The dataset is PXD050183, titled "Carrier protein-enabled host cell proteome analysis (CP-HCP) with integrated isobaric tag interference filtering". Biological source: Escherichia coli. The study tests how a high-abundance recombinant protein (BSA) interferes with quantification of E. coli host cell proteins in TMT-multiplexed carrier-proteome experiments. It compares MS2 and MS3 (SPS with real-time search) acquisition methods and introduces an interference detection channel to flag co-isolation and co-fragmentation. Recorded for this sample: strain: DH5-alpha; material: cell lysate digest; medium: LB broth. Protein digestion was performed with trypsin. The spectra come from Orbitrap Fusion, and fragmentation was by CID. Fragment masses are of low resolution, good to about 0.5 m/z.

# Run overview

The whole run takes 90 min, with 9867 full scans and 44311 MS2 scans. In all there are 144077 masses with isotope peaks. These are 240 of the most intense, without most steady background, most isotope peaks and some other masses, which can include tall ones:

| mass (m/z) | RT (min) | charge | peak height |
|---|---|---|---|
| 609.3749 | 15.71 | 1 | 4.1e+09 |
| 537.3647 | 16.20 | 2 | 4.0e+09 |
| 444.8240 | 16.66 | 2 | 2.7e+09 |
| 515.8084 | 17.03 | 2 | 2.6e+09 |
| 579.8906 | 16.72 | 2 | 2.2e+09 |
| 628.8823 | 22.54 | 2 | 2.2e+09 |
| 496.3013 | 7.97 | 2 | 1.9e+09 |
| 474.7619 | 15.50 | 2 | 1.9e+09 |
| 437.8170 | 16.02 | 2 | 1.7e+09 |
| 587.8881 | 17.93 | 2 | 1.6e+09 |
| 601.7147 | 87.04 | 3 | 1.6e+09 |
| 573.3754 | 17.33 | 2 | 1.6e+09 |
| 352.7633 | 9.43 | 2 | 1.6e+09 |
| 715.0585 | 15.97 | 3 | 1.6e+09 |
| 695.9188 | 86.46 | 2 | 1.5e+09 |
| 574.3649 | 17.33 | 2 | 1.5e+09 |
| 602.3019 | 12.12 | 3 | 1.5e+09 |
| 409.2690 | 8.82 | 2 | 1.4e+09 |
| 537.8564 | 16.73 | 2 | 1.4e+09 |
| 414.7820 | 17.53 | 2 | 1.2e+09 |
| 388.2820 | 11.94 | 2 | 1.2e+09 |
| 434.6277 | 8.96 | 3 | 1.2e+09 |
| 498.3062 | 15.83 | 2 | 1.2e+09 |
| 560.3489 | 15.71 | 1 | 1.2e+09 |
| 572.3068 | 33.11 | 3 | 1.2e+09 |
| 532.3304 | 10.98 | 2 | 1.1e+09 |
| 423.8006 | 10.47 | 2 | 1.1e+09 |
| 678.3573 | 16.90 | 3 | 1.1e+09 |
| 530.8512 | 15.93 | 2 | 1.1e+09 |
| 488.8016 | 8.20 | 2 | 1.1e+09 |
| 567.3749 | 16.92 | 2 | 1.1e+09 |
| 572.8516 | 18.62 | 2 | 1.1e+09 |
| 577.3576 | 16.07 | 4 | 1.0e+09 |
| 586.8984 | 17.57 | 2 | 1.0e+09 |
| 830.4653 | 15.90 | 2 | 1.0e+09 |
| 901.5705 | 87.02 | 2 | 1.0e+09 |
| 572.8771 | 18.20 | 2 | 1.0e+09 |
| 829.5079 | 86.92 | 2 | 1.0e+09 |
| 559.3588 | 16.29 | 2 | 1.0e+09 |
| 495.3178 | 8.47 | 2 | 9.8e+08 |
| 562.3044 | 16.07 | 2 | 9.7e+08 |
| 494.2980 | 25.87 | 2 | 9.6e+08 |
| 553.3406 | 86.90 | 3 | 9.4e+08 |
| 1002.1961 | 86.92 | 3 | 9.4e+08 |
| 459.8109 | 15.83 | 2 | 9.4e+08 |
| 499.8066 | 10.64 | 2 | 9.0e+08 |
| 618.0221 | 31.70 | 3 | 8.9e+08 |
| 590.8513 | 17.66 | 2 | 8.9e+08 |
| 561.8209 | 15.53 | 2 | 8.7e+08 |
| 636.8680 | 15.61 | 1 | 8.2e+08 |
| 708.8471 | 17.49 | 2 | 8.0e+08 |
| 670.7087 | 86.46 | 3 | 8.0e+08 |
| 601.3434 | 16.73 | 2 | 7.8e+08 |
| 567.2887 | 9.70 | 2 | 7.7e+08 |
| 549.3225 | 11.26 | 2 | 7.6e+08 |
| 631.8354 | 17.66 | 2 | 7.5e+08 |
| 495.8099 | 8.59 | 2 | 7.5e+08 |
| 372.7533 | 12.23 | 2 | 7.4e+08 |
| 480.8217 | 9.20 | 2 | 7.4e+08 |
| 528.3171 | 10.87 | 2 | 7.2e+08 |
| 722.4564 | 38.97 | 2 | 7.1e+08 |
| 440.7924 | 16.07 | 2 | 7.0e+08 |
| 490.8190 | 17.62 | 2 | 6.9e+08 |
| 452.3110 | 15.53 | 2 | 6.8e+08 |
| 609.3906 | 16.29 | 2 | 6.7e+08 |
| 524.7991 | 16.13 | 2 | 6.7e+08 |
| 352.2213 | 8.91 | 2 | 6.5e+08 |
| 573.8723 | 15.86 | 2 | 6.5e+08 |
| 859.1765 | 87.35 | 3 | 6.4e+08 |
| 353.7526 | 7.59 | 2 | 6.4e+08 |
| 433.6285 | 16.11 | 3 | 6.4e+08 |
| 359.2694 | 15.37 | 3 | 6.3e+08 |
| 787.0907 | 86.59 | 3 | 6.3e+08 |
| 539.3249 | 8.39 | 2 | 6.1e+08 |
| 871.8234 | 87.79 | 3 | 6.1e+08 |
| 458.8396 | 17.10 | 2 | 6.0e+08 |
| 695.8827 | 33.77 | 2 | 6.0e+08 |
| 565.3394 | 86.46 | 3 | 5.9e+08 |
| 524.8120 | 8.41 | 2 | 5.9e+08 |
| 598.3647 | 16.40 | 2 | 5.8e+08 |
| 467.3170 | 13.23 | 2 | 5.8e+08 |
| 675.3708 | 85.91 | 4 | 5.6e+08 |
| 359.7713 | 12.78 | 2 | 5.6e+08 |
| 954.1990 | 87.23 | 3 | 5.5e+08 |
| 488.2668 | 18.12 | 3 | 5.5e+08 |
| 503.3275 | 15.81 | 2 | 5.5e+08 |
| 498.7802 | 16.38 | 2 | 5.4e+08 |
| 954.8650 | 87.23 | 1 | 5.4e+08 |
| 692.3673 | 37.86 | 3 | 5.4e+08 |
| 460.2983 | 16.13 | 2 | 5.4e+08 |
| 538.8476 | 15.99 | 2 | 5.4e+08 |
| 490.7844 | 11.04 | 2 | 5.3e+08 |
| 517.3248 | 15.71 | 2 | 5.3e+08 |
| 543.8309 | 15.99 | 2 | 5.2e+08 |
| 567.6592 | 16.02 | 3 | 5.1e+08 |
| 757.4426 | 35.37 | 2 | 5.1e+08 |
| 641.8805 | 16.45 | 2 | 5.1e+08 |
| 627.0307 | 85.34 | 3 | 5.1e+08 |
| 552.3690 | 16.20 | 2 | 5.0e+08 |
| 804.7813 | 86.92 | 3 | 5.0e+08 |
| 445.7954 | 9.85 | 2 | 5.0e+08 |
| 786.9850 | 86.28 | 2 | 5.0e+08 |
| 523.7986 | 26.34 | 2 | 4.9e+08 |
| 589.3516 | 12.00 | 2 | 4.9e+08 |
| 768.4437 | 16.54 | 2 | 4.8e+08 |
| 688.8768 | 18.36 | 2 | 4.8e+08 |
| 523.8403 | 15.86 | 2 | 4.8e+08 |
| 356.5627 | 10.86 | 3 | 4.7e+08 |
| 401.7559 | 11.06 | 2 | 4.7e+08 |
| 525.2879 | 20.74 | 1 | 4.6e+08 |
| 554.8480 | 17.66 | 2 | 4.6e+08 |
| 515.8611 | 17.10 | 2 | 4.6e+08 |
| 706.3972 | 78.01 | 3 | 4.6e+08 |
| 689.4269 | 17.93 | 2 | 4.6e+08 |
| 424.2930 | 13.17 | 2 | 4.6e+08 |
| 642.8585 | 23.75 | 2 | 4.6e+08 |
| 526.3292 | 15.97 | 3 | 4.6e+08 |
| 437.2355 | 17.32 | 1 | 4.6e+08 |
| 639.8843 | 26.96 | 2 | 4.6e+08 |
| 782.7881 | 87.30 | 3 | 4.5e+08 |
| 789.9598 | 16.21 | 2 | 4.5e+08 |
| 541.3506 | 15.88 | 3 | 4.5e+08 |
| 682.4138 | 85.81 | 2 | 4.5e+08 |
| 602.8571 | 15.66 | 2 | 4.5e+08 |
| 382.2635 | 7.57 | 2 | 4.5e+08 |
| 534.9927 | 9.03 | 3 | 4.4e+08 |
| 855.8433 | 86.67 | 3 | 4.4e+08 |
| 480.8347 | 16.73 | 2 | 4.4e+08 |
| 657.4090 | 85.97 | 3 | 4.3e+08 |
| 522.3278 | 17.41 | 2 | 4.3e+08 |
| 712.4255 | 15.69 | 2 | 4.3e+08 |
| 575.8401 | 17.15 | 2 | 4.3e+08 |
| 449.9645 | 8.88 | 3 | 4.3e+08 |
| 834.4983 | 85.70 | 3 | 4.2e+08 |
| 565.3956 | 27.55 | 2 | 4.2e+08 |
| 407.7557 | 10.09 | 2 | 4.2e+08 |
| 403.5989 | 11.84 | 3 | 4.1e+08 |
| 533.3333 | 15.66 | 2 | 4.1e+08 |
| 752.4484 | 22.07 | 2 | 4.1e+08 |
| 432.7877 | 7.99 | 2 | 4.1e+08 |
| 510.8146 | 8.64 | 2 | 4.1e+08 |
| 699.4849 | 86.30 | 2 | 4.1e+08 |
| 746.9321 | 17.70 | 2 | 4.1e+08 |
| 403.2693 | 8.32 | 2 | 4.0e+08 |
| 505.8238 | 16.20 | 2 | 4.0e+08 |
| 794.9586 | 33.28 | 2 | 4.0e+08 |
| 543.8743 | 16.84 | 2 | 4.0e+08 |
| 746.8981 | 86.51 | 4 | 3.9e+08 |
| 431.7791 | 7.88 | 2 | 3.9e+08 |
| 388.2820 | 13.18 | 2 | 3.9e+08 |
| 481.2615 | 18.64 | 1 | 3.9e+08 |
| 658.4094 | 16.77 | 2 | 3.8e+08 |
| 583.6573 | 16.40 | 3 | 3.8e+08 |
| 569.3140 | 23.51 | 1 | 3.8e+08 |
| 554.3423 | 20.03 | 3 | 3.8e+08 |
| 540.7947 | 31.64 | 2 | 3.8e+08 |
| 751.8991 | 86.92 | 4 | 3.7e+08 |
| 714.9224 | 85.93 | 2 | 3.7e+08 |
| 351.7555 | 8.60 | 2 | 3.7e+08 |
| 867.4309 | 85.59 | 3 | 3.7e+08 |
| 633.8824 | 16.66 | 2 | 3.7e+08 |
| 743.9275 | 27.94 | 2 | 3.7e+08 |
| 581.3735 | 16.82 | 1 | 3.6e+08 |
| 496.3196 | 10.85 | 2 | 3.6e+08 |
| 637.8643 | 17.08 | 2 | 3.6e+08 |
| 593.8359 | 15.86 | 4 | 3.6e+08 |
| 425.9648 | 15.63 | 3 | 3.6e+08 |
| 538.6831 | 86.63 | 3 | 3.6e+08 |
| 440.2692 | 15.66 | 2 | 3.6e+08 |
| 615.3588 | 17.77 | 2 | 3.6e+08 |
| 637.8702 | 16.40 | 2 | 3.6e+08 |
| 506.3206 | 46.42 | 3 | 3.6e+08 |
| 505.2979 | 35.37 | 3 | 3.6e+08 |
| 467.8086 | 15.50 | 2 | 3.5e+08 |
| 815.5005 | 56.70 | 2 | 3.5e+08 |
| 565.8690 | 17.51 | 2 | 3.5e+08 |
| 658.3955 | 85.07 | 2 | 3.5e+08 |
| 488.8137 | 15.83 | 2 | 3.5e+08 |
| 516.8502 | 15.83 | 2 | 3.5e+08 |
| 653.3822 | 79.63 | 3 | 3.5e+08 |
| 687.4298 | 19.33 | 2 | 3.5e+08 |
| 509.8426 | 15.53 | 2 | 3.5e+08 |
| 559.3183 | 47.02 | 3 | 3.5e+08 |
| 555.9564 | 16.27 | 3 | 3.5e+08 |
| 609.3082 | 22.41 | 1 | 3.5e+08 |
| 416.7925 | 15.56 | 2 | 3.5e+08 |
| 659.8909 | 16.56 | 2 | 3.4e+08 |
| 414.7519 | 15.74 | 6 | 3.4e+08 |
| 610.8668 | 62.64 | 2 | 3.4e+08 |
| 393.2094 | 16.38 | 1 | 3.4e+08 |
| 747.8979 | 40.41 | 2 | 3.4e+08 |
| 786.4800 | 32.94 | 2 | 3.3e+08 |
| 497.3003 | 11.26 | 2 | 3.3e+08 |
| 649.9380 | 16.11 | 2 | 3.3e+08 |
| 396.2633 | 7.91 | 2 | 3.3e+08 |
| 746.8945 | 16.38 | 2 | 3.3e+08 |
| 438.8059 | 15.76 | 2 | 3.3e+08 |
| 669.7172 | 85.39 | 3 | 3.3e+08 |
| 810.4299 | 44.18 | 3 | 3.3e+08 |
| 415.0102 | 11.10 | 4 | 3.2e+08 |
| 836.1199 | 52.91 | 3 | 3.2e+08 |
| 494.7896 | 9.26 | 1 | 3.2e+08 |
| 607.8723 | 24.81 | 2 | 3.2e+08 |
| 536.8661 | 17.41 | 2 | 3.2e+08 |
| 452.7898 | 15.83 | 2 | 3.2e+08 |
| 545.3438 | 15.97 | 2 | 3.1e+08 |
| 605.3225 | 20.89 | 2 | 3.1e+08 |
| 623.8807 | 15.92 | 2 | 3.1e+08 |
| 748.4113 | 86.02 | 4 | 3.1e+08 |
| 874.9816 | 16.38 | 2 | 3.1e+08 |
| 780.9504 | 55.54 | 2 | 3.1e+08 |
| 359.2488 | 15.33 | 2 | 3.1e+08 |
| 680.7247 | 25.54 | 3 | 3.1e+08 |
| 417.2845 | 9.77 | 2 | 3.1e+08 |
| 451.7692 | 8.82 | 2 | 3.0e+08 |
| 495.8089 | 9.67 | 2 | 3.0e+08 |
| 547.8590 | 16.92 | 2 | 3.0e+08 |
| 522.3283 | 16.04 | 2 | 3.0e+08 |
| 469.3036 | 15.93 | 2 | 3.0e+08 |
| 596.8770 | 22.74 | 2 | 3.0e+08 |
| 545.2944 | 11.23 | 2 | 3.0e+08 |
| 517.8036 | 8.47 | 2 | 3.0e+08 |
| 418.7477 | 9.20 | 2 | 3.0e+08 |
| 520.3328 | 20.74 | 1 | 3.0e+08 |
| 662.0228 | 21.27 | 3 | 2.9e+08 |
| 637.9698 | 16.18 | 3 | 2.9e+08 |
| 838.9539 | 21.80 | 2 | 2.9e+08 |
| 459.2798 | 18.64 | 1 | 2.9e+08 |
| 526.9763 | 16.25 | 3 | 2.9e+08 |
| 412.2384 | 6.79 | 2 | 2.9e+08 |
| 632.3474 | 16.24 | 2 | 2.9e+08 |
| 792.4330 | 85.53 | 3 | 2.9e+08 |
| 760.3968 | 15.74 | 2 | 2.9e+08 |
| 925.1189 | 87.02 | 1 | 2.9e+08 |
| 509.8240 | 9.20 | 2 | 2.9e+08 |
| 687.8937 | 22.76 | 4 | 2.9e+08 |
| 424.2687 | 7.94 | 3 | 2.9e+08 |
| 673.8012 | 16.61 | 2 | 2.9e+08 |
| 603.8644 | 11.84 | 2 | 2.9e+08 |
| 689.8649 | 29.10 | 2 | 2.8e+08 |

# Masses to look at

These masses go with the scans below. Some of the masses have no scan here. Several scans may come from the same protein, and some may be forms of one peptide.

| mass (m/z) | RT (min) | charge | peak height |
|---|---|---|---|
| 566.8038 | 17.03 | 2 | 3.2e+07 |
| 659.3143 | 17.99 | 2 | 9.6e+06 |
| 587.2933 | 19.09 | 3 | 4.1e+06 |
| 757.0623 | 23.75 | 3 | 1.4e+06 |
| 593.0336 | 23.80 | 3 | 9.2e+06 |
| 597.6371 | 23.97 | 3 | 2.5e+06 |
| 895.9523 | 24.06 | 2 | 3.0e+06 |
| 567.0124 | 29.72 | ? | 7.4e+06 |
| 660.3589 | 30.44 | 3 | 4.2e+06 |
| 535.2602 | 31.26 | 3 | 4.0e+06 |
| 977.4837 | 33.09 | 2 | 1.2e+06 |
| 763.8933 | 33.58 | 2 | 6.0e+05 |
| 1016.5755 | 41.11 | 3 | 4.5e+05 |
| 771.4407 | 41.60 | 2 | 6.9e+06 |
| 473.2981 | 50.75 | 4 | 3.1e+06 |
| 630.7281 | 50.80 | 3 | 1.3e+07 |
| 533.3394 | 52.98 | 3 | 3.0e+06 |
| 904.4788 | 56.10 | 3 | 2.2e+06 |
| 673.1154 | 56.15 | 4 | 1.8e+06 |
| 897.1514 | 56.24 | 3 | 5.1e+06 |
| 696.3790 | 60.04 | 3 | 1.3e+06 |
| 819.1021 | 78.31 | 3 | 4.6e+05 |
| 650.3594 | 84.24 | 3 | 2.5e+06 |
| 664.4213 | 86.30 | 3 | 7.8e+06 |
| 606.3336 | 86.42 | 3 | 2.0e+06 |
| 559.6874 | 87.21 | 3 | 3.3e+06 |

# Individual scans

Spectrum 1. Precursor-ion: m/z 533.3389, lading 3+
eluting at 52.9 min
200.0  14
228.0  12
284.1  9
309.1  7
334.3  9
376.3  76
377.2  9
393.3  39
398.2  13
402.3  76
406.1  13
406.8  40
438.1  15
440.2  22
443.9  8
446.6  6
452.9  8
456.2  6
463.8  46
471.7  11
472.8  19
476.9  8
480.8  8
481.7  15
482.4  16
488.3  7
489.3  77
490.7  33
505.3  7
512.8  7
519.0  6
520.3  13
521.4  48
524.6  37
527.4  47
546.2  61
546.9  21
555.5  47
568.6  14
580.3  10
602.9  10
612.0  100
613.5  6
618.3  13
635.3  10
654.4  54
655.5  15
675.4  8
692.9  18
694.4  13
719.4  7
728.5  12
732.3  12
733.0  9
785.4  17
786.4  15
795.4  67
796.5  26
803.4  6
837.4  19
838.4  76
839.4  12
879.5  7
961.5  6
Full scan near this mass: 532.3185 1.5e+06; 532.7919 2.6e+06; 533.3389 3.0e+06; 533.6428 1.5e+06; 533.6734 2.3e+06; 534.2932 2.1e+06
Possible sequences: {"(tmt)-ITPLPGATELK(tmt)": "99%"}
Fragment assignments:
m/z 376.3: y1
m/z 377.2: y1 isotope
m/z 440.2: b7^2
m/z 472.8: y7^2
m/z 481.7: b8-H2O^2
m/z 489.3: y2
m/z 490.7: b8^2
m/z 527.4: parent-H2O^3
m/z 555.5: b9^2
m/z 602.9: b10-H2O^2
m/z 612.0: b10^2
m/z 618.3: y3
m/z 654.4: b4
m/z 655.5: b4 isotope
m/z 719.4: y4
m/z 879.5: b7

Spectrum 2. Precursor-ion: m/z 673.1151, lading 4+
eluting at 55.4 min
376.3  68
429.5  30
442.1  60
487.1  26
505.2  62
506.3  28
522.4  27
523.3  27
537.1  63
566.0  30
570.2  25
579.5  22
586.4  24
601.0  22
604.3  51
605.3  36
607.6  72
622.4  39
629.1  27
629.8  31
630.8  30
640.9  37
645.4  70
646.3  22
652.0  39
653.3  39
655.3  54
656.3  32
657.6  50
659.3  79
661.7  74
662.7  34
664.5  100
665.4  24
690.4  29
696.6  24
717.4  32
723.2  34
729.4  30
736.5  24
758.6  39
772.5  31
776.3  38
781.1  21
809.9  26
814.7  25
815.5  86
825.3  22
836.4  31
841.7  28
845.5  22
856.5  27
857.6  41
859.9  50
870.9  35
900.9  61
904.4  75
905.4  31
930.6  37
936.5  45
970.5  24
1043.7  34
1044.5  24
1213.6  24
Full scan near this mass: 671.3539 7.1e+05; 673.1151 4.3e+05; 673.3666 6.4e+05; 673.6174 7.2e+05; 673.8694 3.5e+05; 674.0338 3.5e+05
Possible sequences: {"(tmt)-IAAGDTSNLGDTSTLADPGVVEK(tmt)": "99%"}
Fragment assignments:
m/z 376.3: y1
m/z 505.2: y2
m/z 506.3: y2 isotope
m/z 522.4: y8^2
m/z 586.4: y3-H2O
m/z 604.3: y3
m/z 657.6: b5
m/z 758.6: b6 or b14-H2O^2
m/z 781.1: y13^2
m/z 845.5: b7
m/z 857.6: y6
m/z 859.9: b16^2
m/z 1043.7: y8 or b20^2

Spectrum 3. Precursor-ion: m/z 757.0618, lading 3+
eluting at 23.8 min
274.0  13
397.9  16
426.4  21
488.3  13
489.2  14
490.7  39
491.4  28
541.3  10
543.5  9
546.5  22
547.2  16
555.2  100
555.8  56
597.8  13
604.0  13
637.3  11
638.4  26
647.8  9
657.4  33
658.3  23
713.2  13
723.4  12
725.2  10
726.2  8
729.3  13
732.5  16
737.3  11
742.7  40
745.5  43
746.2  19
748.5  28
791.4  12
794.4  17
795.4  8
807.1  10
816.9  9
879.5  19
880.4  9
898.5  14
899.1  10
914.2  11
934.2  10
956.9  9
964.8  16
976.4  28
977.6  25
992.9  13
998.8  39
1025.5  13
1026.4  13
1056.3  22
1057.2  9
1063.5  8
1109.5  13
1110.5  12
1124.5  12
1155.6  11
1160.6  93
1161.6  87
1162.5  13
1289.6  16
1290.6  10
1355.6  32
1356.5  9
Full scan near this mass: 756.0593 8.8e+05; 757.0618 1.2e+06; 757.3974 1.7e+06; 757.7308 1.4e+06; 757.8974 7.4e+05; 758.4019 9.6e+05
Possible sequences: {"(tmt)-VTLNHGEEPSPELYAEVR": "99%"}
Fragment assignments:
m/z 274.0: y2
m/z 397.9: b5^2
m/z 426.4: b6^2
m/z 490.7: b7^2
m/z 555.2: b8^2
m/z 604.0: b9^2
m/z 637.3: y5
m/z 638.4: b10-H2O^2
m/z 647.8: b10^2 or y17^3
m/z 657.4: b4
m/z 794.4: b5
m/z 795.4: b5 isotope
m/z 807.1: y14^2
m/z 816.9: b13^2
m/z 879.5: y7
m/z 880.4: y7 isotope
m/z 898.5: b14^2
m/z 934.2: b15^2
m/z 976.4: y8
m/z 998.8: b16^2
m/z 1063.5: y9
m/z 1109.5: b8
m/z 1110.5: b8 isotope
m/z 1160.6: y10
m/z 1161.6: y10 isotope
m/z 1289.6: y11
m/z 1290.6: y11 isotope

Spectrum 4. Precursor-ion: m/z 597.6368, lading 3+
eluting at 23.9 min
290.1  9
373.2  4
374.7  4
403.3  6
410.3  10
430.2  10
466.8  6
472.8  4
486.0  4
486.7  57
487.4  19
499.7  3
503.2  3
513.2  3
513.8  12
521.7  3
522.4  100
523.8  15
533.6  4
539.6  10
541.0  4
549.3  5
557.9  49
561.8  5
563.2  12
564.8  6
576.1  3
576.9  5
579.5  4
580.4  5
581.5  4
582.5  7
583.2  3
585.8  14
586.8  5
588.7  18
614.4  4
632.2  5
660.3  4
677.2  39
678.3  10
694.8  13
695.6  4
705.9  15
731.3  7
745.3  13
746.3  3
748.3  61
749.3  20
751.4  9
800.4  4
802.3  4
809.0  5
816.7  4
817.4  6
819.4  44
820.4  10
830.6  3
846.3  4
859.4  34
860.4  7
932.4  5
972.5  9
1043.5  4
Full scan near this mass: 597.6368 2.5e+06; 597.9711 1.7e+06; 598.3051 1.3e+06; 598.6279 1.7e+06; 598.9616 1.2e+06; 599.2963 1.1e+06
Possible sequences: {"(tmt)-EDGTLNLAANC(cam)LDR": "99%"}
Fragment assignments:
m/z 290.1: y2
m/z 374.7: y6^2
m/z 403.3: y3
m/z 410.3: y7^2
m/z 430.2: b6^2
m/z 466.8: y8^2
m/z 486.7: b7^2
m/z 503.2: a3
m/z 522.4: b8^2
m/z 523.8: y9^2
m/z 557.9: b9^2
m/z 563.2: y4
m/z 580.4: y10^2
m/z 632.2: b4
m/z 677.2: y5
m/z 678.3: y5 isotope
m/z 694.8: b11^2
m/z 745.3: b5
m/z 746.3: b5 isotope
m/z 748.3: y6
m/z 749.3: y6 isotope
m/z 751.4: b12^2
m/z 802.3: y7-NH3
m/z 819.4: y7
m/z 820.4: y7 isotope
m/z 859.4: b6
m/z 860.4: b6 isotope
m/z 932.4: y8
m/z 972.5: b7
m/z 1043.5: b8

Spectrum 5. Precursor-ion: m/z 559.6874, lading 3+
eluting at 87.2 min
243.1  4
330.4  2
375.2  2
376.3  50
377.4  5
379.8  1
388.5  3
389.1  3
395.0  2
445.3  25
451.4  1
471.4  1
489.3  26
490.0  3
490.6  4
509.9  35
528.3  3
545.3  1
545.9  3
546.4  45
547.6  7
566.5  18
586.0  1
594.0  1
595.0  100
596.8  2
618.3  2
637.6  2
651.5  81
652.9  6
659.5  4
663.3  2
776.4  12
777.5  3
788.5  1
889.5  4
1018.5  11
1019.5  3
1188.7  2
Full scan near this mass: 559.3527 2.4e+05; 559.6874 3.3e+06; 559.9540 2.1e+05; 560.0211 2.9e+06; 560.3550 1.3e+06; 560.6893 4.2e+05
Possible sequences: {"(tmt)-FANTLLELGIK(tmt)": "99%"}
Fragment assignments:
m/z 330.4: y4^2
m/z 376.3: y1
m/z 377.4: y1 isotope
m/z 445.3: b6^2
m/z 489.3: y2
m/z 509.9: b7^2
m/z 528.3: y3-H2O
m/z 546.4: y3
m/z 547.6: y3 isotope
m/z 566.5: b8^2
m/z 595.0: b9^2
m/z 651.5: b10^2
m/z 659.5: y4
m/z 663.3: b4
m/z 776.4: b5
m/z 777.5: b5 isotope
m/z 788.5: y5
m/z 889.5: b6
m/z 1018.5: b7
m/z 1019.5: b7 isotope
m/z 1188.7: b9

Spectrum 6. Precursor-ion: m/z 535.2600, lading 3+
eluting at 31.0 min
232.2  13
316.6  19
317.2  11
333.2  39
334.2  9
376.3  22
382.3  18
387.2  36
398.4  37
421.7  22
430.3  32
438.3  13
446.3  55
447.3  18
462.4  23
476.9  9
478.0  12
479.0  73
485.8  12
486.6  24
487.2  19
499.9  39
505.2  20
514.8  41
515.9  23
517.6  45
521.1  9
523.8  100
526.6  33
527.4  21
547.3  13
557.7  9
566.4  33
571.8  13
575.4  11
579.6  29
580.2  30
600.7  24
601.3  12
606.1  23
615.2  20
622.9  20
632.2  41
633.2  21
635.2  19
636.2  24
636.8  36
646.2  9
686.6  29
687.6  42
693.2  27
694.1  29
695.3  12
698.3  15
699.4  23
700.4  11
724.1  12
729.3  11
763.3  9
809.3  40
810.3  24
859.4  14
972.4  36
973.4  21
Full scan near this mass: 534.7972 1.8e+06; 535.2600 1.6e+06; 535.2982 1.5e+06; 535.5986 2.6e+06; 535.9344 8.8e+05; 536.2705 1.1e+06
Possible sequences: {"(tmt)-DEDGYYWITGR": "99%"}
Fragment assignments:
m/z 232.2: y2
m/z 316.6: y5^2
m/z 333.2: y3
m/z 398.4: y6^2
m/z 446.3: y4
m/z 447.3: y4 isotope
m/z 486.6: b6^2
m/z 580.2: b7^2
m/z 615.2: y5-NH3
m/z 632.2: y5
m/z 633.2: y5 isotope
m/z 636.8: b8^2
m/z 646.2: b4
m/z 809.3: b5
m/z 810.3: b5 isotope
m/z 972.4: b6
m/z 973.4: b6 isotope

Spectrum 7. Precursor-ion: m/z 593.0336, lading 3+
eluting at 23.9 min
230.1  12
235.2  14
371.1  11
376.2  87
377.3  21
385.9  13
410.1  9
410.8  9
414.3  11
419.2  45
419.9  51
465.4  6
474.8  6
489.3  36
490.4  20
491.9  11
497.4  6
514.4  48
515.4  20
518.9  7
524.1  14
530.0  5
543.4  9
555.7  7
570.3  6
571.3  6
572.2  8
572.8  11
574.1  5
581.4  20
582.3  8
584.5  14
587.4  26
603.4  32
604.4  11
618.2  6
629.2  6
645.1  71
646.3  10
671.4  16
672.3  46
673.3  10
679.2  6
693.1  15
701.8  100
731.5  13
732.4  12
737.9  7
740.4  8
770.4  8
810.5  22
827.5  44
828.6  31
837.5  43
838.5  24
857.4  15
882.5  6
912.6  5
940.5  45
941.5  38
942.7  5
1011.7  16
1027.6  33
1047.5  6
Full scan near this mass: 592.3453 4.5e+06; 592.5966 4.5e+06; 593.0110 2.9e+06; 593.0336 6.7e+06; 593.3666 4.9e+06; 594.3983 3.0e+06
Possible sequences: {"(tmt)-AEAAVVGIPHNIK(tmt)": "99%"}
Fragment assignments:
m/z 376.2: y1
m/z 377.3: y1 isotope
m/z 385.9: b6^2
m/z 414.3: b7^2
m/z 419.2: y5^2
m/z 489.3: y2
m/z 572.2: b4
m/z 603.4: y3
m/z 604.4: y3 isotope
m/z 645.1: b11^2
m/z 671.4: b5
m/z 701.8: b12^2
m/z 740.4: y4
m/z 770.4: b6
m/z 827.5: b7
m/z 837.5: y5
m/z 838.5: y5 isotope
m/z 940.5: b8

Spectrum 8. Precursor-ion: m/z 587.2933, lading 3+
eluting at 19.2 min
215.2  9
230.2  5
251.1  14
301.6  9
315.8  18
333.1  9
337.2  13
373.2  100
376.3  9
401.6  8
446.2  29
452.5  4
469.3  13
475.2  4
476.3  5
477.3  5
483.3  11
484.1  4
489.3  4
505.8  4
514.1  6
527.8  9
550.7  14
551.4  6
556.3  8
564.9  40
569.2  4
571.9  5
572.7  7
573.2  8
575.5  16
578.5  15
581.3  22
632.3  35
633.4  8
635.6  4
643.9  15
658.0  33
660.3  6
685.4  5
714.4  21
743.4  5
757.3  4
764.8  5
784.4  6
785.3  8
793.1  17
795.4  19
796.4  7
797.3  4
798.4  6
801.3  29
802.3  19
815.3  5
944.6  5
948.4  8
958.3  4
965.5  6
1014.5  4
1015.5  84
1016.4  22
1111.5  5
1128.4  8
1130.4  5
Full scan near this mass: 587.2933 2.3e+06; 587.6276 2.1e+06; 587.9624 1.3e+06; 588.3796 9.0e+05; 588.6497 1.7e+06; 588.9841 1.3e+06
Relative to scan 6, the neutral mass is about 156.10 Da heavier. Shared peaks include that scan's y3, y4 and y5. Shifted by that mass, divided by the ion's charge: scan 6's b5 to 965.5 (b6 here), b6 to 1128.4 (b7 here), b6^2 to 564.9 (b7^2 here), b7^2 to 658.0 (b8^2 here), b8^2 to 714.4 (b9^2 here).
Possible sequences: {"(tmt)-RDEDGYYWITGR": "99%"}
Fragment assignments:
m/z 251.1: b2^2
m/z 315.8: b3^2
m/z 333.1: y3
m/z 373.2: b4^2
m/z 446.2: y4
m/z 483.3: b2-H2O or b6^2
m/z 564.9: b7^2
m/z 581.3: parent-H2O^3
m/z 632.3: y5
m/z 633.4: y5 isotope
m/z 658.0: b8^2
m/z 714.4: b9^2
m/z 764.8: b10^2
m/z 795.4: y6
m/z 796.4: y6 isotope
m/z 948.4: b6-NH3
m/z 958.3: y7
m/z 965.5: b6
m/z 1015.5: y8
m/z 1016.4: y8 isotope
m/z 1111.5: b7-NH3
m/z 1128.4: b7
m/z 1130.4: y9

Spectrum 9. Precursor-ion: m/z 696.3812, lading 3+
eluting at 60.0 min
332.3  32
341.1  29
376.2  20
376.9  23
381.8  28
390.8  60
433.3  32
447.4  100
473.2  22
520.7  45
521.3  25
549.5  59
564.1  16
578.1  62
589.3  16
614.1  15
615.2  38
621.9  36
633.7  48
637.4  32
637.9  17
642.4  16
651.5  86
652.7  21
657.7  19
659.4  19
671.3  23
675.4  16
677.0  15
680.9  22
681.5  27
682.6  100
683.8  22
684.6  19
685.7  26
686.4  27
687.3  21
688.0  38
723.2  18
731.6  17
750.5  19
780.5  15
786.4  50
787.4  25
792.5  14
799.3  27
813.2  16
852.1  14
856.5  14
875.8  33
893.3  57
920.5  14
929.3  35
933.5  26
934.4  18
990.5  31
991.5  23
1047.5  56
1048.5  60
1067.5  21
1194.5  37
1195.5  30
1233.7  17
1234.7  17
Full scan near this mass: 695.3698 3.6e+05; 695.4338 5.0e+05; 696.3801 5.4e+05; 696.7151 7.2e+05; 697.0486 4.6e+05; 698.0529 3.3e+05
Possible sequences: {"(tmt)-GAVHSVIFGGFSPEAVAGR": "90%"}
Fragment assignments:
m/z 341.1: b5^2 or b2-NH3
m/z 390.8: b6^2
m/z 447.4: b7^2
m/z 473.2: y5
m/z 520.7: b8^2
m/z 549.5: b9^2
m/z 578.1: b10^2
m/z 642.4: b11-H2O^2
m/z 651.5: b11^2
m/z 780.5: b6
m/z 786.4: y8
m/z 787.4: y8 isotope
m/z 893.3: b16^2
m/z 933.5: y9
m/z 934.4: y9 isotope
m/z 990.5: y10
m/z 991.5: y10 isotope
m/z 1047.5: y11
m/z 1194.5: y12
m/z 1195.5: y12 isotope

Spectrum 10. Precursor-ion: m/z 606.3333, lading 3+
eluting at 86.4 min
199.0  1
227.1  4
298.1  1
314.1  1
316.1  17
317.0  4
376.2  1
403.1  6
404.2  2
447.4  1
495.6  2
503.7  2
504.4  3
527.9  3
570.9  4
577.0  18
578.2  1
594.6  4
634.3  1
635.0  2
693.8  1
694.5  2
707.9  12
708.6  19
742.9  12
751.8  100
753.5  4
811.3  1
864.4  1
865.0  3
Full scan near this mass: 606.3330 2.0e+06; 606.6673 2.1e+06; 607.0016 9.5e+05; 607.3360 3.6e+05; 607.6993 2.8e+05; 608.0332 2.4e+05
Possible sequences: {"(tmt)-IGAVHSVIFGGFSPEA": "99%"}
Fragment assignments:
m/z 316.1: y3
m/z 403.1: y4
m/z 404.2: y4 isotope
m/z 707.9: b12^2
m/z 742.9: b13-H2O^2 or b13-NH3^2
m/z 751.8: b13^2

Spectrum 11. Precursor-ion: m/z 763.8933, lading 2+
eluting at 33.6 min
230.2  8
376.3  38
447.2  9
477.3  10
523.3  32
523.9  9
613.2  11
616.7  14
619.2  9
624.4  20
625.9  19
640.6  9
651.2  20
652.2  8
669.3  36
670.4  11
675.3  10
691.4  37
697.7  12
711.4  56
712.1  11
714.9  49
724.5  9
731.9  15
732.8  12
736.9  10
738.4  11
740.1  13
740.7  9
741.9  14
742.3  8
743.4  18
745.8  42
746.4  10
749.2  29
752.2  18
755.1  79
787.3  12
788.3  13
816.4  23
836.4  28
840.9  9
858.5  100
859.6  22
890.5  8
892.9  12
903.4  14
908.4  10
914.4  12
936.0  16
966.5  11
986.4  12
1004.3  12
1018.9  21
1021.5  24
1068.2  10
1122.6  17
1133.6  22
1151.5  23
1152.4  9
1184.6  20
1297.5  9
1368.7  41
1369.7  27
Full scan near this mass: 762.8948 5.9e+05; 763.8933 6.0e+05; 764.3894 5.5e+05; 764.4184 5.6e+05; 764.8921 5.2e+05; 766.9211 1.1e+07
Possible sequences: {"FEQTYFSTFK(tmt)": "99%"}
Fragment assignments:
m/z 376.3: y1
m/z 523.3: y2
m/z 624.4: y3
m/z 625.9: y8^2
m/z 651.2: b5-H2O
m/z 652.2: b5-H2O isotope
m/z 669.3: b5
m/z 670.4: b5 isotope
m/z 711.4: y4
m/z 755.1: parent-H2O^2
m/z 788.3: a6
m/z 816.4: b6
m/z 858.5: y5
m/z 859.6: y5 isotope
m/z 903.4: b7
m/z 986.4: b8-H2O
m/z 1004.3: b8
m/z 1021.5: y6
m/z 1122.6: y7
m/z 1133.6: b9-H2O
m/z 1151.5: b9
m/z 1152.4: b9 isotope

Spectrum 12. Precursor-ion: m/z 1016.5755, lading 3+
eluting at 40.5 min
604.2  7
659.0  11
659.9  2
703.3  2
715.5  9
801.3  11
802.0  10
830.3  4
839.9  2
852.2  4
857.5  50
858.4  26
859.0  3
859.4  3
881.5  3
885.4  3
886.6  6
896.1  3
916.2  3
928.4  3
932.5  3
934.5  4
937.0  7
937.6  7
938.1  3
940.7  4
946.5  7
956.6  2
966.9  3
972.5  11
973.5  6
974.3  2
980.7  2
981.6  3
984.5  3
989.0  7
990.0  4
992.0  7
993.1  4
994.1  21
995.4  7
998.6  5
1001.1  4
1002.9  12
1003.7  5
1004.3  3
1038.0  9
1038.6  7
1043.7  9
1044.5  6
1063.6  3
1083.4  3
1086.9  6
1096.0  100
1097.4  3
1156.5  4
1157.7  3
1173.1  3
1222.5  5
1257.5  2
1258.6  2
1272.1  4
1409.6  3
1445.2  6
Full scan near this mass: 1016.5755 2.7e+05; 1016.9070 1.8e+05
Against scan 2, this peptide measures about 358.27 Da heavier. Shared peaks include scan 2's y3 and y6. Shifted by that mass, divided by the ion's charge: scan 2's b16^2 to 1038.6 (b17^2 here).
Possible sequences: {"(tmt)-K(tmt)IAAGDTSN(deam)LGDTSTLADPGVVEK(tmt)": "80%", "(tmt)-K(tmt)IAAGDTSNLGDTSTLADPGVVEK(tmt) picked at isotope +1": "10%"}
Deamidation and a 13C precursor both add about 1 Da.
Fragment assignments (first sequence):
m/z 604.2: y3
m/z 703.3: y4
m/z 802.0: b12^2
m/z 857.5: y6
m/z 858.4: y6 isotope
m/z 881.5: b5-H2O
m/z 896.1: b14^2
m/z 946.5: b15^2
m/z 966.9: y17^2
m/z 972.5: y7
m/z 973.5: y7 isotope
m/z 994.1: b16-H2O^2
m/z 1002.9: b16^2
m/z 1038.6: b17^2
m/z 1043.7: y8
m/z 1044.5: y8 isotope
m/z 1096.0: b18^2
m/z 1156.5: y9
m/z 1157.7: y9 isotope
m/z 1173.1: b20^2
m/z 1257.5: y10
m/z 1258.6: y10 isotope

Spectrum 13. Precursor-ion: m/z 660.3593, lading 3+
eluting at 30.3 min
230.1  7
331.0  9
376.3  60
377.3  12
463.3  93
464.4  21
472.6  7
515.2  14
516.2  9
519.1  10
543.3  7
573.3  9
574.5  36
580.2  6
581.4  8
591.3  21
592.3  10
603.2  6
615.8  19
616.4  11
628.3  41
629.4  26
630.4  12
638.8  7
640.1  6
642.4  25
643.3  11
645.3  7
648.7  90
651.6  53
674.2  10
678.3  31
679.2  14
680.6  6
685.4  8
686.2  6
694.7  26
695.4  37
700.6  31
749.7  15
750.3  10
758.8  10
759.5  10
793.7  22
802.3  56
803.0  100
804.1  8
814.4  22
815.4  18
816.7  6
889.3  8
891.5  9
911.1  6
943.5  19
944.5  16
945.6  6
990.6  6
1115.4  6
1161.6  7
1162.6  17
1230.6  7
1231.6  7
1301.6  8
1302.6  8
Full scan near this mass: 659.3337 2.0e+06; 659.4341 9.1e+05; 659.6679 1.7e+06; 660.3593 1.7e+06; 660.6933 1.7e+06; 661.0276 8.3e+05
Possible sequences: {"(tmt)-TAIIWEGDDASQSK(tmt)": "99%"}
Fragment assignments:
m/z 331.0: b1
m/z 376.3: y1
m/z 377.3: y1 isotope
m/z 463.3: y2
m/z 464.4: y2 isotope
m/z 515.2: b3
m/z 519.1: y8^2
m/z 573.3: y3-H2O
m/z 591.3: y3
m/z 592.3: y3 isotope
m/z 615.8: b9^2
m/z 628.3: b4
m/z 642.4: b10-H2O^2
m/z 651.6: b10^2
m/z 678.3: y4
m/z 679.2: y4 isotope
m/z 694.7: b11^2
m/z 750.3: b12-H2O^2 or b12-NH3^2
m/z 758.8: b12^2
m/z 802.3: b13^2
m/z 814.4: b5
m/z 943.5: b6
m/z 1115.4: b8
m/z 1230.6: b9
m/z 1301.6: b10
m/z 1302.6: b10 isotope

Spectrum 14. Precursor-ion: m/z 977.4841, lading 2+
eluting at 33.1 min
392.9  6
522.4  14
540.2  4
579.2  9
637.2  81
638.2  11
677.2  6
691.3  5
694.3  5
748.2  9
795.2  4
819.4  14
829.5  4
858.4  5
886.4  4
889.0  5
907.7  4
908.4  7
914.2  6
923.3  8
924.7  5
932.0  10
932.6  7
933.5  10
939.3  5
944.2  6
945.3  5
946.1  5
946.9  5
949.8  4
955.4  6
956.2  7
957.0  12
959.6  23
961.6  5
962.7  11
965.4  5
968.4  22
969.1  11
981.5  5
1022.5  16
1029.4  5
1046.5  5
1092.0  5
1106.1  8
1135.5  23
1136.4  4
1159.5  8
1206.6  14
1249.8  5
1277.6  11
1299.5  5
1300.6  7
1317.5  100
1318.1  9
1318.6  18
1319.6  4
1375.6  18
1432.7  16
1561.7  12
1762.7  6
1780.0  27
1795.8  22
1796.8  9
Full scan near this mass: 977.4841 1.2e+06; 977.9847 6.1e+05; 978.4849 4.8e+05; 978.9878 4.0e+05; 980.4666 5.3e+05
Against scan 4, this peptide measures about 163.07 Da heavier. Shared peaks include scan 4's y5, y6, y7 and y8. Moved by the same mass: that scan's b4 to 795.2 (b5 here), b5 to 908.4 (b6 here), b6 to 1022.5 (b7 here), b7 to 1135.5 (b8 here), b8 to 1206.6 (b9 here).
Possible sequences: {"(tmt)-YEDGTLNLAANC(cam)LDR": "99%"}
Fragment assignments:
m/z 522.4: b2
m/z 637.2: b3
m/z 638.2: b3 isotope
m/z 677.2: y5
m/z 694.3: b4
m/z 748.2: y6
m/z 795.2: b5
m/z 819.4: y7
m/z 908.4: b6
m/z 932.6: y8
m/z 968.4: parent-H2O^2
m/z 1022.5: b7
m/z 1029.4: y9-NH3
m/z 1046.5: y9
m/z 1135.5: b8
m/z 1136.4: b8 isotope
m/z 1159.5: y10
m/z 1206.6: b9
m/z 1277.6: b10
m/z 1299.5: y12-H2O
m/z 1300.6: y12-NH3
m/z 1317.5: y12
m/z 1432.7: y13
m/z 1561.7: y14
m/z 1762.7: b14-NH3
m/z 1780.0: b14

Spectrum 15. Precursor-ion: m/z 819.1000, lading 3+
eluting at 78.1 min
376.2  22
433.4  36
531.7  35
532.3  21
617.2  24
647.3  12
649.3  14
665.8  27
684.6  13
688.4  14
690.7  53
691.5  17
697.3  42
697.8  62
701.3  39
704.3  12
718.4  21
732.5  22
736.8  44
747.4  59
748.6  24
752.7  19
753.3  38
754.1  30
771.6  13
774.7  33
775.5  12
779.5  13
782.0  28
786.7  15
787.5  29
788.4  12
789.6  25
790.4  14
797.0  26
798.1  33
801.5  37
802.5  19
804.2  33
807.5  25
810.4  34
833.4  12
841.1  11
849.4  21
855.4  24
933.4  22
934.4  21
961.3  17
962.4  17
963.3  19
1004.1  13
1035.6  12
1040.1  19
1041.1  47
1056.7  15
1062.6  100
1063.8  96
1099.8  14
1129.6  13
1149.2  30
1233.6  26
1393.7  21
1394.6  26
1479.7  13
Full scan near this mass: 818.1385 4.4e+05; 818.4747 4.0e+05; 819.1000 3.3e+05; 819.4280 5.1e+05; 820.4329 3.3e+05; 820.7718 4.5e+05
Possible sequences: {"(tmt)-YQQSINVPDTFWGEQGK(tmt)": "99%"}
Fragment assignments:
m/z 376.2: y1
m/z 433.4: y2
m/z 649.3: b3 or y9^2
m/z 688.4: b10^2 or y10-H2O^2
m/z 690.7: y4
m/z 697.8: y10^2
m/z 718.4: b4-H2O
m/z 747.4: y5
m/z 748.6: y5 isotope
m/z 804.2: y12^2
m/z 849.4: b5
m/z 855.4: b12^2
m/z 933.4: y6
m/z 1062.6: b7
m/z 1393.7: y10

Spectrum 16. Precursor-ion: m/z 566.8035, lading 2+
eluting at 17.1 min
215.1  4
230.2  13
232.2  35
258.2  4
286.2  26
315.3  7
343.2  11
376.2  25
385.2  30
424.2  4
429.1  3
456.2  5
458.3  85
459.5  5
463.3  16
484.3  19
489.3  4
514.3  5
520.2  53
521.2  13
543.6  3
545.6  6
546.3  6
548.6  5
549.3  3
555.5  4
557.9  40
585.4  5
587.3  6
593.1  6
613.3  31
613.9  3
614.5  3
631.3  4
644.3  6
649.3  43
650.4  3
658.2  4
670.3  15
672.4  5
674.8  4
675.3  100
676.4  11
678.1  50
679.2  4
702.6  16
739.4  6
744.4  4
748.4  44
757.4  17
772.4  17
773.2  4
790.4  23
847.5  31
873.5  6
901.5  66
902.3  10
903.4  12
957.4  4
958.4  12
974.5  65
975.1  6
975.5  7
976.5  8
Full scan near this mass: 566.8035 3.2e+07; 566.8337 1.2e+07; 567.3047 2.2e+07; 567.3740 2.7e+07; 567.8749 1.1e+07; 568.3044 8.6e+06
Possible sequences: {"(tmt)-IDWQEGR": "99%"}
Fragment assignments:
m/z 215.1: y2-NH3
m/z 232.2: y2
m/z 315.3: a1
m/z 343.2: b1
m/z 458.3: b2
m/z 489.3: y4
m/z 557.9: parent-H2O^2
m/z 644.3: b3
m/z 658.2: y5-NH3
m/z 675.3: y5
m/z 676.4: y5 isotope
m/z 744.4: a4
m/z 772.4: b4 or y6-H2O
m/z 790.4: y6
m/z 873.5: a5
m/z 901.5: b5
m/z 902.3: b5 isotope
m/z 958.4: b6

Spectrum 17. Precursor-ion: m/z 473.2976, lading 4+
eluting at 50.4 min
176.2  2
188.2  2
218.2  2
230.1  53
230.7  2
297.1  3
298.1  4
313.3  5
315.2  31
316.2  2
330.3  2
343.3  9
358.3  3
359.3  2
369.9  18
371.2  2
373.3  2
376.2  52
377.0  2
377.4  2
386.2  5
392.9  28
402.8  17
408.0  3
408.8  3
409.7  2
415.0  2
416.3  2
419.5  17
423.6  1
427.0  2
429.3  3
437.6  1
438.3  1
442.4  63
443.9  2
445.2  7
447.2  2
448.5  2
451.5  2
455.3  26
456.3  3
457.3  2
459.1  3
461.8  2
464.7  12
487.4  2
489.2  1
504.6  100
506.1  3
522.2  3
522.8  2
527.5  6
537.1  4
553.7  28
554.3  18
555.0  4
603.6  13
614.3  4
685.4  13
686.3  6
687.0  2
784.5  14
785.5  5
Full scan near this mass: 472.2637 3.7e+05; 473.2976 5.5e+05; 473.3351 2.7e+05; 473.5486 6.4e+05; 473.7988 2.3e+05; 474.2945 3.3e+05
Against scan 7, the neutral mass is about 113.08 Da heavier. Recurring here: that scan's y1 and y5^2. Moved by the same mass, divided by the ion's charge: scan 7's b4 to 685.4 (b5 here), b5 to 784.5 (b6 here), b6^2 to 442.4 (b7^2 here).
Possible sequences: {"(tmt)-IAEAAVVGIPHNIK(tmt)": "99%"}
Fragment assignments:
m/z 315.2: a1
m/z 343.3: b1
m/z 358.3: y1-H2O
m/z 369.9: y8^3
m/z 376.2: y1
m/z 386.2: a2
m/z 392.9: b6^2
m/z 402.8: y9^3
m/z 419.5: y5^2
m/z 442.4: b7^2
m/z 461.8: b8-H2O^2
m/z 504.6: y7^2
m/z 553.7: y8^2
m/z 603.6: y9^2
m/z 614.3: b4
m/z 685.4: b5
m/z 686.3: b5 isotope
m/z 784.5: b6
m/z 785.5: b6 isotope

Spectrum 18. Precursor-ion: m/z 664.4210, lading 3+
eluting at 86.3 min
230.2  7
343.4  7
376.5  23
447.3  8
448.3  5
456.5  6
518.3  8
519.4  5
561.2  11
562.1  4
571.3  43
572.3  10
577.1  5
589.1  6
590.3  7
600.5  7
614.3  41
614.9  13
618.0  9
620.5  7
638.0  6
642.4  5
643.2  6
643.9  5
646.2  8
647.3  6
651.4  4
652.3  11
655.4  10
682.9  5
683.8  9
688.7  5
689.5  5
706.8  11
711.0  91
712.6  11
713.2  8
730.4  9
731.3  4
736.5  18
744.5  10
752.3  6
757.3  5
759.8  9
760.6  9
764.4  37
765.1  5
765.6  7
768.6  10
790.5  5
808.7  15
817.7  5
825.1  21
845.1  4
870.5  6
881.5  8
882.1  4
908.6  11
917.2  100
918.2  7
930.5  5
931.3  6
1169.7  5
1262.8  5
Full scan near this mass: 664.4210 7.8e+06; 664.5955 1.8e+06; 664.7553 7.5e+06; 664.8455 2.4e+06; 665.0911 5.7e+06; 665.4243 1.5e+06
Possible sequences: {"(tmt)-ILDWIK(tmt)PYQK(tmt)": "99%"}
Fragment assignments:
m/z 343.4: b1
m/z 376.5: y1
m/z 456.5: b2
m/z 561.2: y5^2
m/z 571.3: b3
m/z 572.3: b3 isotope
m/z 614.3: b6^2
m/z 618.0: y6^2
m/z 711.0: y7^2
m/z 744.5: b8^2
m/z 757.3: b4
m/z 764.4: y4
m/z 768.6: y8^2
m/z 808.7: b9^2
m/z 825.1: y9^2
m/z 870.5: b5

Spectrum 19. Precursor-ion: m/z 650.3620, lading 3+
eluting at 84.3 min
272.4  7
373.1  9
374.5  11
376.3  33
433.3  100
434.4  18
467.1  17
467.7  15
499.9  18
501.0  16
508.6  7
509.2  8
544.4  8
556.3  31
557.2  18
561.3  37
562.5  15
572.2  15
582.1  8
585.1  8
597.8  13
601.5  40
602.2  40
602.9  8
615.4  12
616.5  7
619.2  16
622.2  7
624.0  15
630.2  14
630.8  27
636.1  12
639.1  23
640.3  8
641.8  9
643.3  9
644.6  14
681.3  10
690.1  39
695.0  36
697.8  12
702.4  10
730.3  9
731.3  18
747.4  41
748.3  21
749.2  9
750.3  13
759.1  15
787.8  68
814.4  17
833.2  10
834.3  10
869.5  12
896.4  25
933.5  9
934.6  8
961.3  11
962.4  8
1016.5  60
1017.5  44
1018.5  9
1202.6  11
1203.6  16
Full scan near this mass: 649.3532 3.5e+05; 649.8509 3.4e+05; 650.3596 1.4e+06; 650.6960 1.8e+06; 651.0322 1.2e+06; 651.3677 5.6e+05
Against scan 15, the neutral mass is about 506.21 Da lighter. Recurring here: scan 15's y1, y2, y5, y6 and y10^2. Moved by the same mass, divided by the ion's charge: scan 15's b7 to 556.3 (b3 here), b12^2 to 602.2 (b8^2 here).
Possible sequences: {"(tmt)-INVPDTFWGEQGK(tmt)": "99%"}
Fragment assignments:
m/z 376.3: y1
m/z 433.3: y2
m/z 434.4: y2 isotope
m/z 467.1: y6^2
m/z 499.9: b7-H2O^2
m/z 509.2: b7^2
m/z 544.4: y3-NH3
m/z 556.3: b3
m/z 561.3: y3
m/z 562.5: y3 isotope
m/z 602.2: b8^2
m/z 630.8: b9^2
m/z 644.6: parent-H2O^3
m/z 695.0: b10^2
m/z 697.8: y10^2
m/z 747.4: y5
m/z 748.3: y5 isotope
m/z 759.1: b11^2
m/z 787.8: b12^2
m/z 869.5: b6
m/z 933.5: y6
m/z 1016.5: b7
m/z 1017.5: b7 isotope
m/z 1202.6: b8

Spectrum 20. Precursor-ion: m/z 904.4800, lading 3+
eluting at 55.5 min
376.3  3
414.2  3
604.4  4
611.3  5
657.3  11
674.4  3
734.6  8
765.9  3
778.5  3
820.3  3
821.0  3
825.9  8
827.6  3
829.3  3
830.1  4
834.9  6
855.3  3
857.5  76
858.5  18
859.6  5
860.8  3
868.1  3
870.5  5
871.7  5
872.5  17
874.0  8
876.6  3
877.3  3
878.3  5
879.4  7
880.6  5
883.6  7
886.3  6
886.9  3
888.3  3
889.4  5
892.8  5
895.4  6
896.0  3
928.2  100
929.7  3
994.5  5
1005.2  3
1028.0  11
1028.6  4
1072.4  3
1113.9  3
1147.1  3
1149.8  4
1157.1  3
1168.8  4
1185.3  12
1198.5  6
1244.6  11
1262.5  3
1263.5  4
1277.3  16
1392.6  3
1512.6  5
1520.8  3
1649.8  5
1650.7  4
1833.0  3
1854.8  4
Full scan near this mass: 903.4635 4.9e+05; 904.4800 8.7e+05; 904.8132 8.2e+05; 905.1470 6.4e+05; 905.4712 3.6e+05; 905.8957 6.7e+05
Possible sequences: unassigned

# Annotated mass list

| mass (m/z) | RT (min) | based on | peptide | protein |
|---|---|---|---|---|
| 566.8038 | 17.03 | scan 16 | (tmt)-IDWQEGR | acs |
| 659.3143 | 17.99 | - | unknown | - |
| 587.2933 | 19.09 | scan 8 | (tmt)-RDEDGYYWITGR | acs |
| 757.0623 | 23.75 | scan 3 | (tmt)-VTLNHGEEPSPELYAEVR | acs |
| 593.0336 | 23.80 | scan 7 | (tmt)-AEAAVVGIPHNIK(tmt) | acs |
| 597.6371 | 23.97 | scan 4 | (tmt)-EDGTLNLAANC(cam)LDR | acs |
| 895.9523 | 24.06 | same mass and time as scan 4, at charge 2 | (tmt)-EDGTLNLAANC(cam)LDR | acs |
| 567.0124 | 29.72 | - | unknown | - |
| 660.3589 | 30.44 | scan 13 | (tmt)-TAIIWEGDDASQSK(tmt) | acs |
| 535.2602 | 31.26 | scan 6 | (tmt)-DEDGYYWITGR | acs |
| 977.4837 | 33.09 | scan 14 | (tmt)-YEDGTLNLAANC(cam)LDR | acs |
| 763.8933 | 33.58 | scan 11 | FEQTYFSTFK(tmt) | acs |
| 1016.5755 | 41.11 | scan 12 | (tmt)-K(tmt)IAAGDTSN(deam)LGDTSTLADPGVVEK(tmt) (uncertain) | acs |
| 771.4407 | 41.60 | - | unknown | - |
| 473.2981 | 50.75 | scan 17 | (tmt)-IAEAAVVGIPHNIK(tmt) | acs |
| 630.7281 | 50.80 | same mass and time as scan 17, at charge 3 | (tmt)-IAEAAVVGIPHNIK(tmt) | acs |
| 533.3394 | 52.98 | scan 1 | (tmt)-ITPLPGATELK(tmt) | acs |
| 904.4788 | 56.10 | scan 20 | unknown | - |
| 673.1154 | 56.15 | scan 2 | (tmt)-IAAGDTSNLGDTSTLADPGVVEK(tmt) | acs |
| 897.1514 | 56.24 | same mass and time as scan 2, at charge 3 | (tmt)-IAAGDTSNLGDTSTLADPGVVEK(tmt) | acs |
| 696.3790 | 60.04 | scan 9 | (tmt)-GAVHSVIFGGFSPEAVAGR | acs |
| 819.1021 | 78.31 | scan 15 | (tmt)-YQQSINVPDTFWGEQGK(tmt) | acs |
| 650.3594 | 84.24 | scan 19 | (tmt)-INVPDTFWGEQGK(tmt) | acs |
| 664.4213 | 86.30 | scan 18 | (tmt)-ILDWIK(tmt)PYQK(tmt) | acs |
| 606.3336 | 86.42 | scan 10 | (tmt)-IGAVHSVIFGGFSPEA | acs |
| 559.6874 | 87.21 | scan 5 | (tmt)-FANTLLELGIK(tmt) | acs |

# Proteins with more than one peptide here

- Scans 1, 2, 3, 4, 5, 6, 7, 8, 9, 10, 11, 12, 13, 14, 15, 16, 17, 18 and 19: 19 peptides of Acetyl-coenzyme A synthetase (acs, P27550). These scans cover residues 28-54, 70-84, 93-106, 120-130, 155-174, 227-233, 423-433, 484-493, 504-515, 542-555, 563-580 and 617-640 of its 652 residues.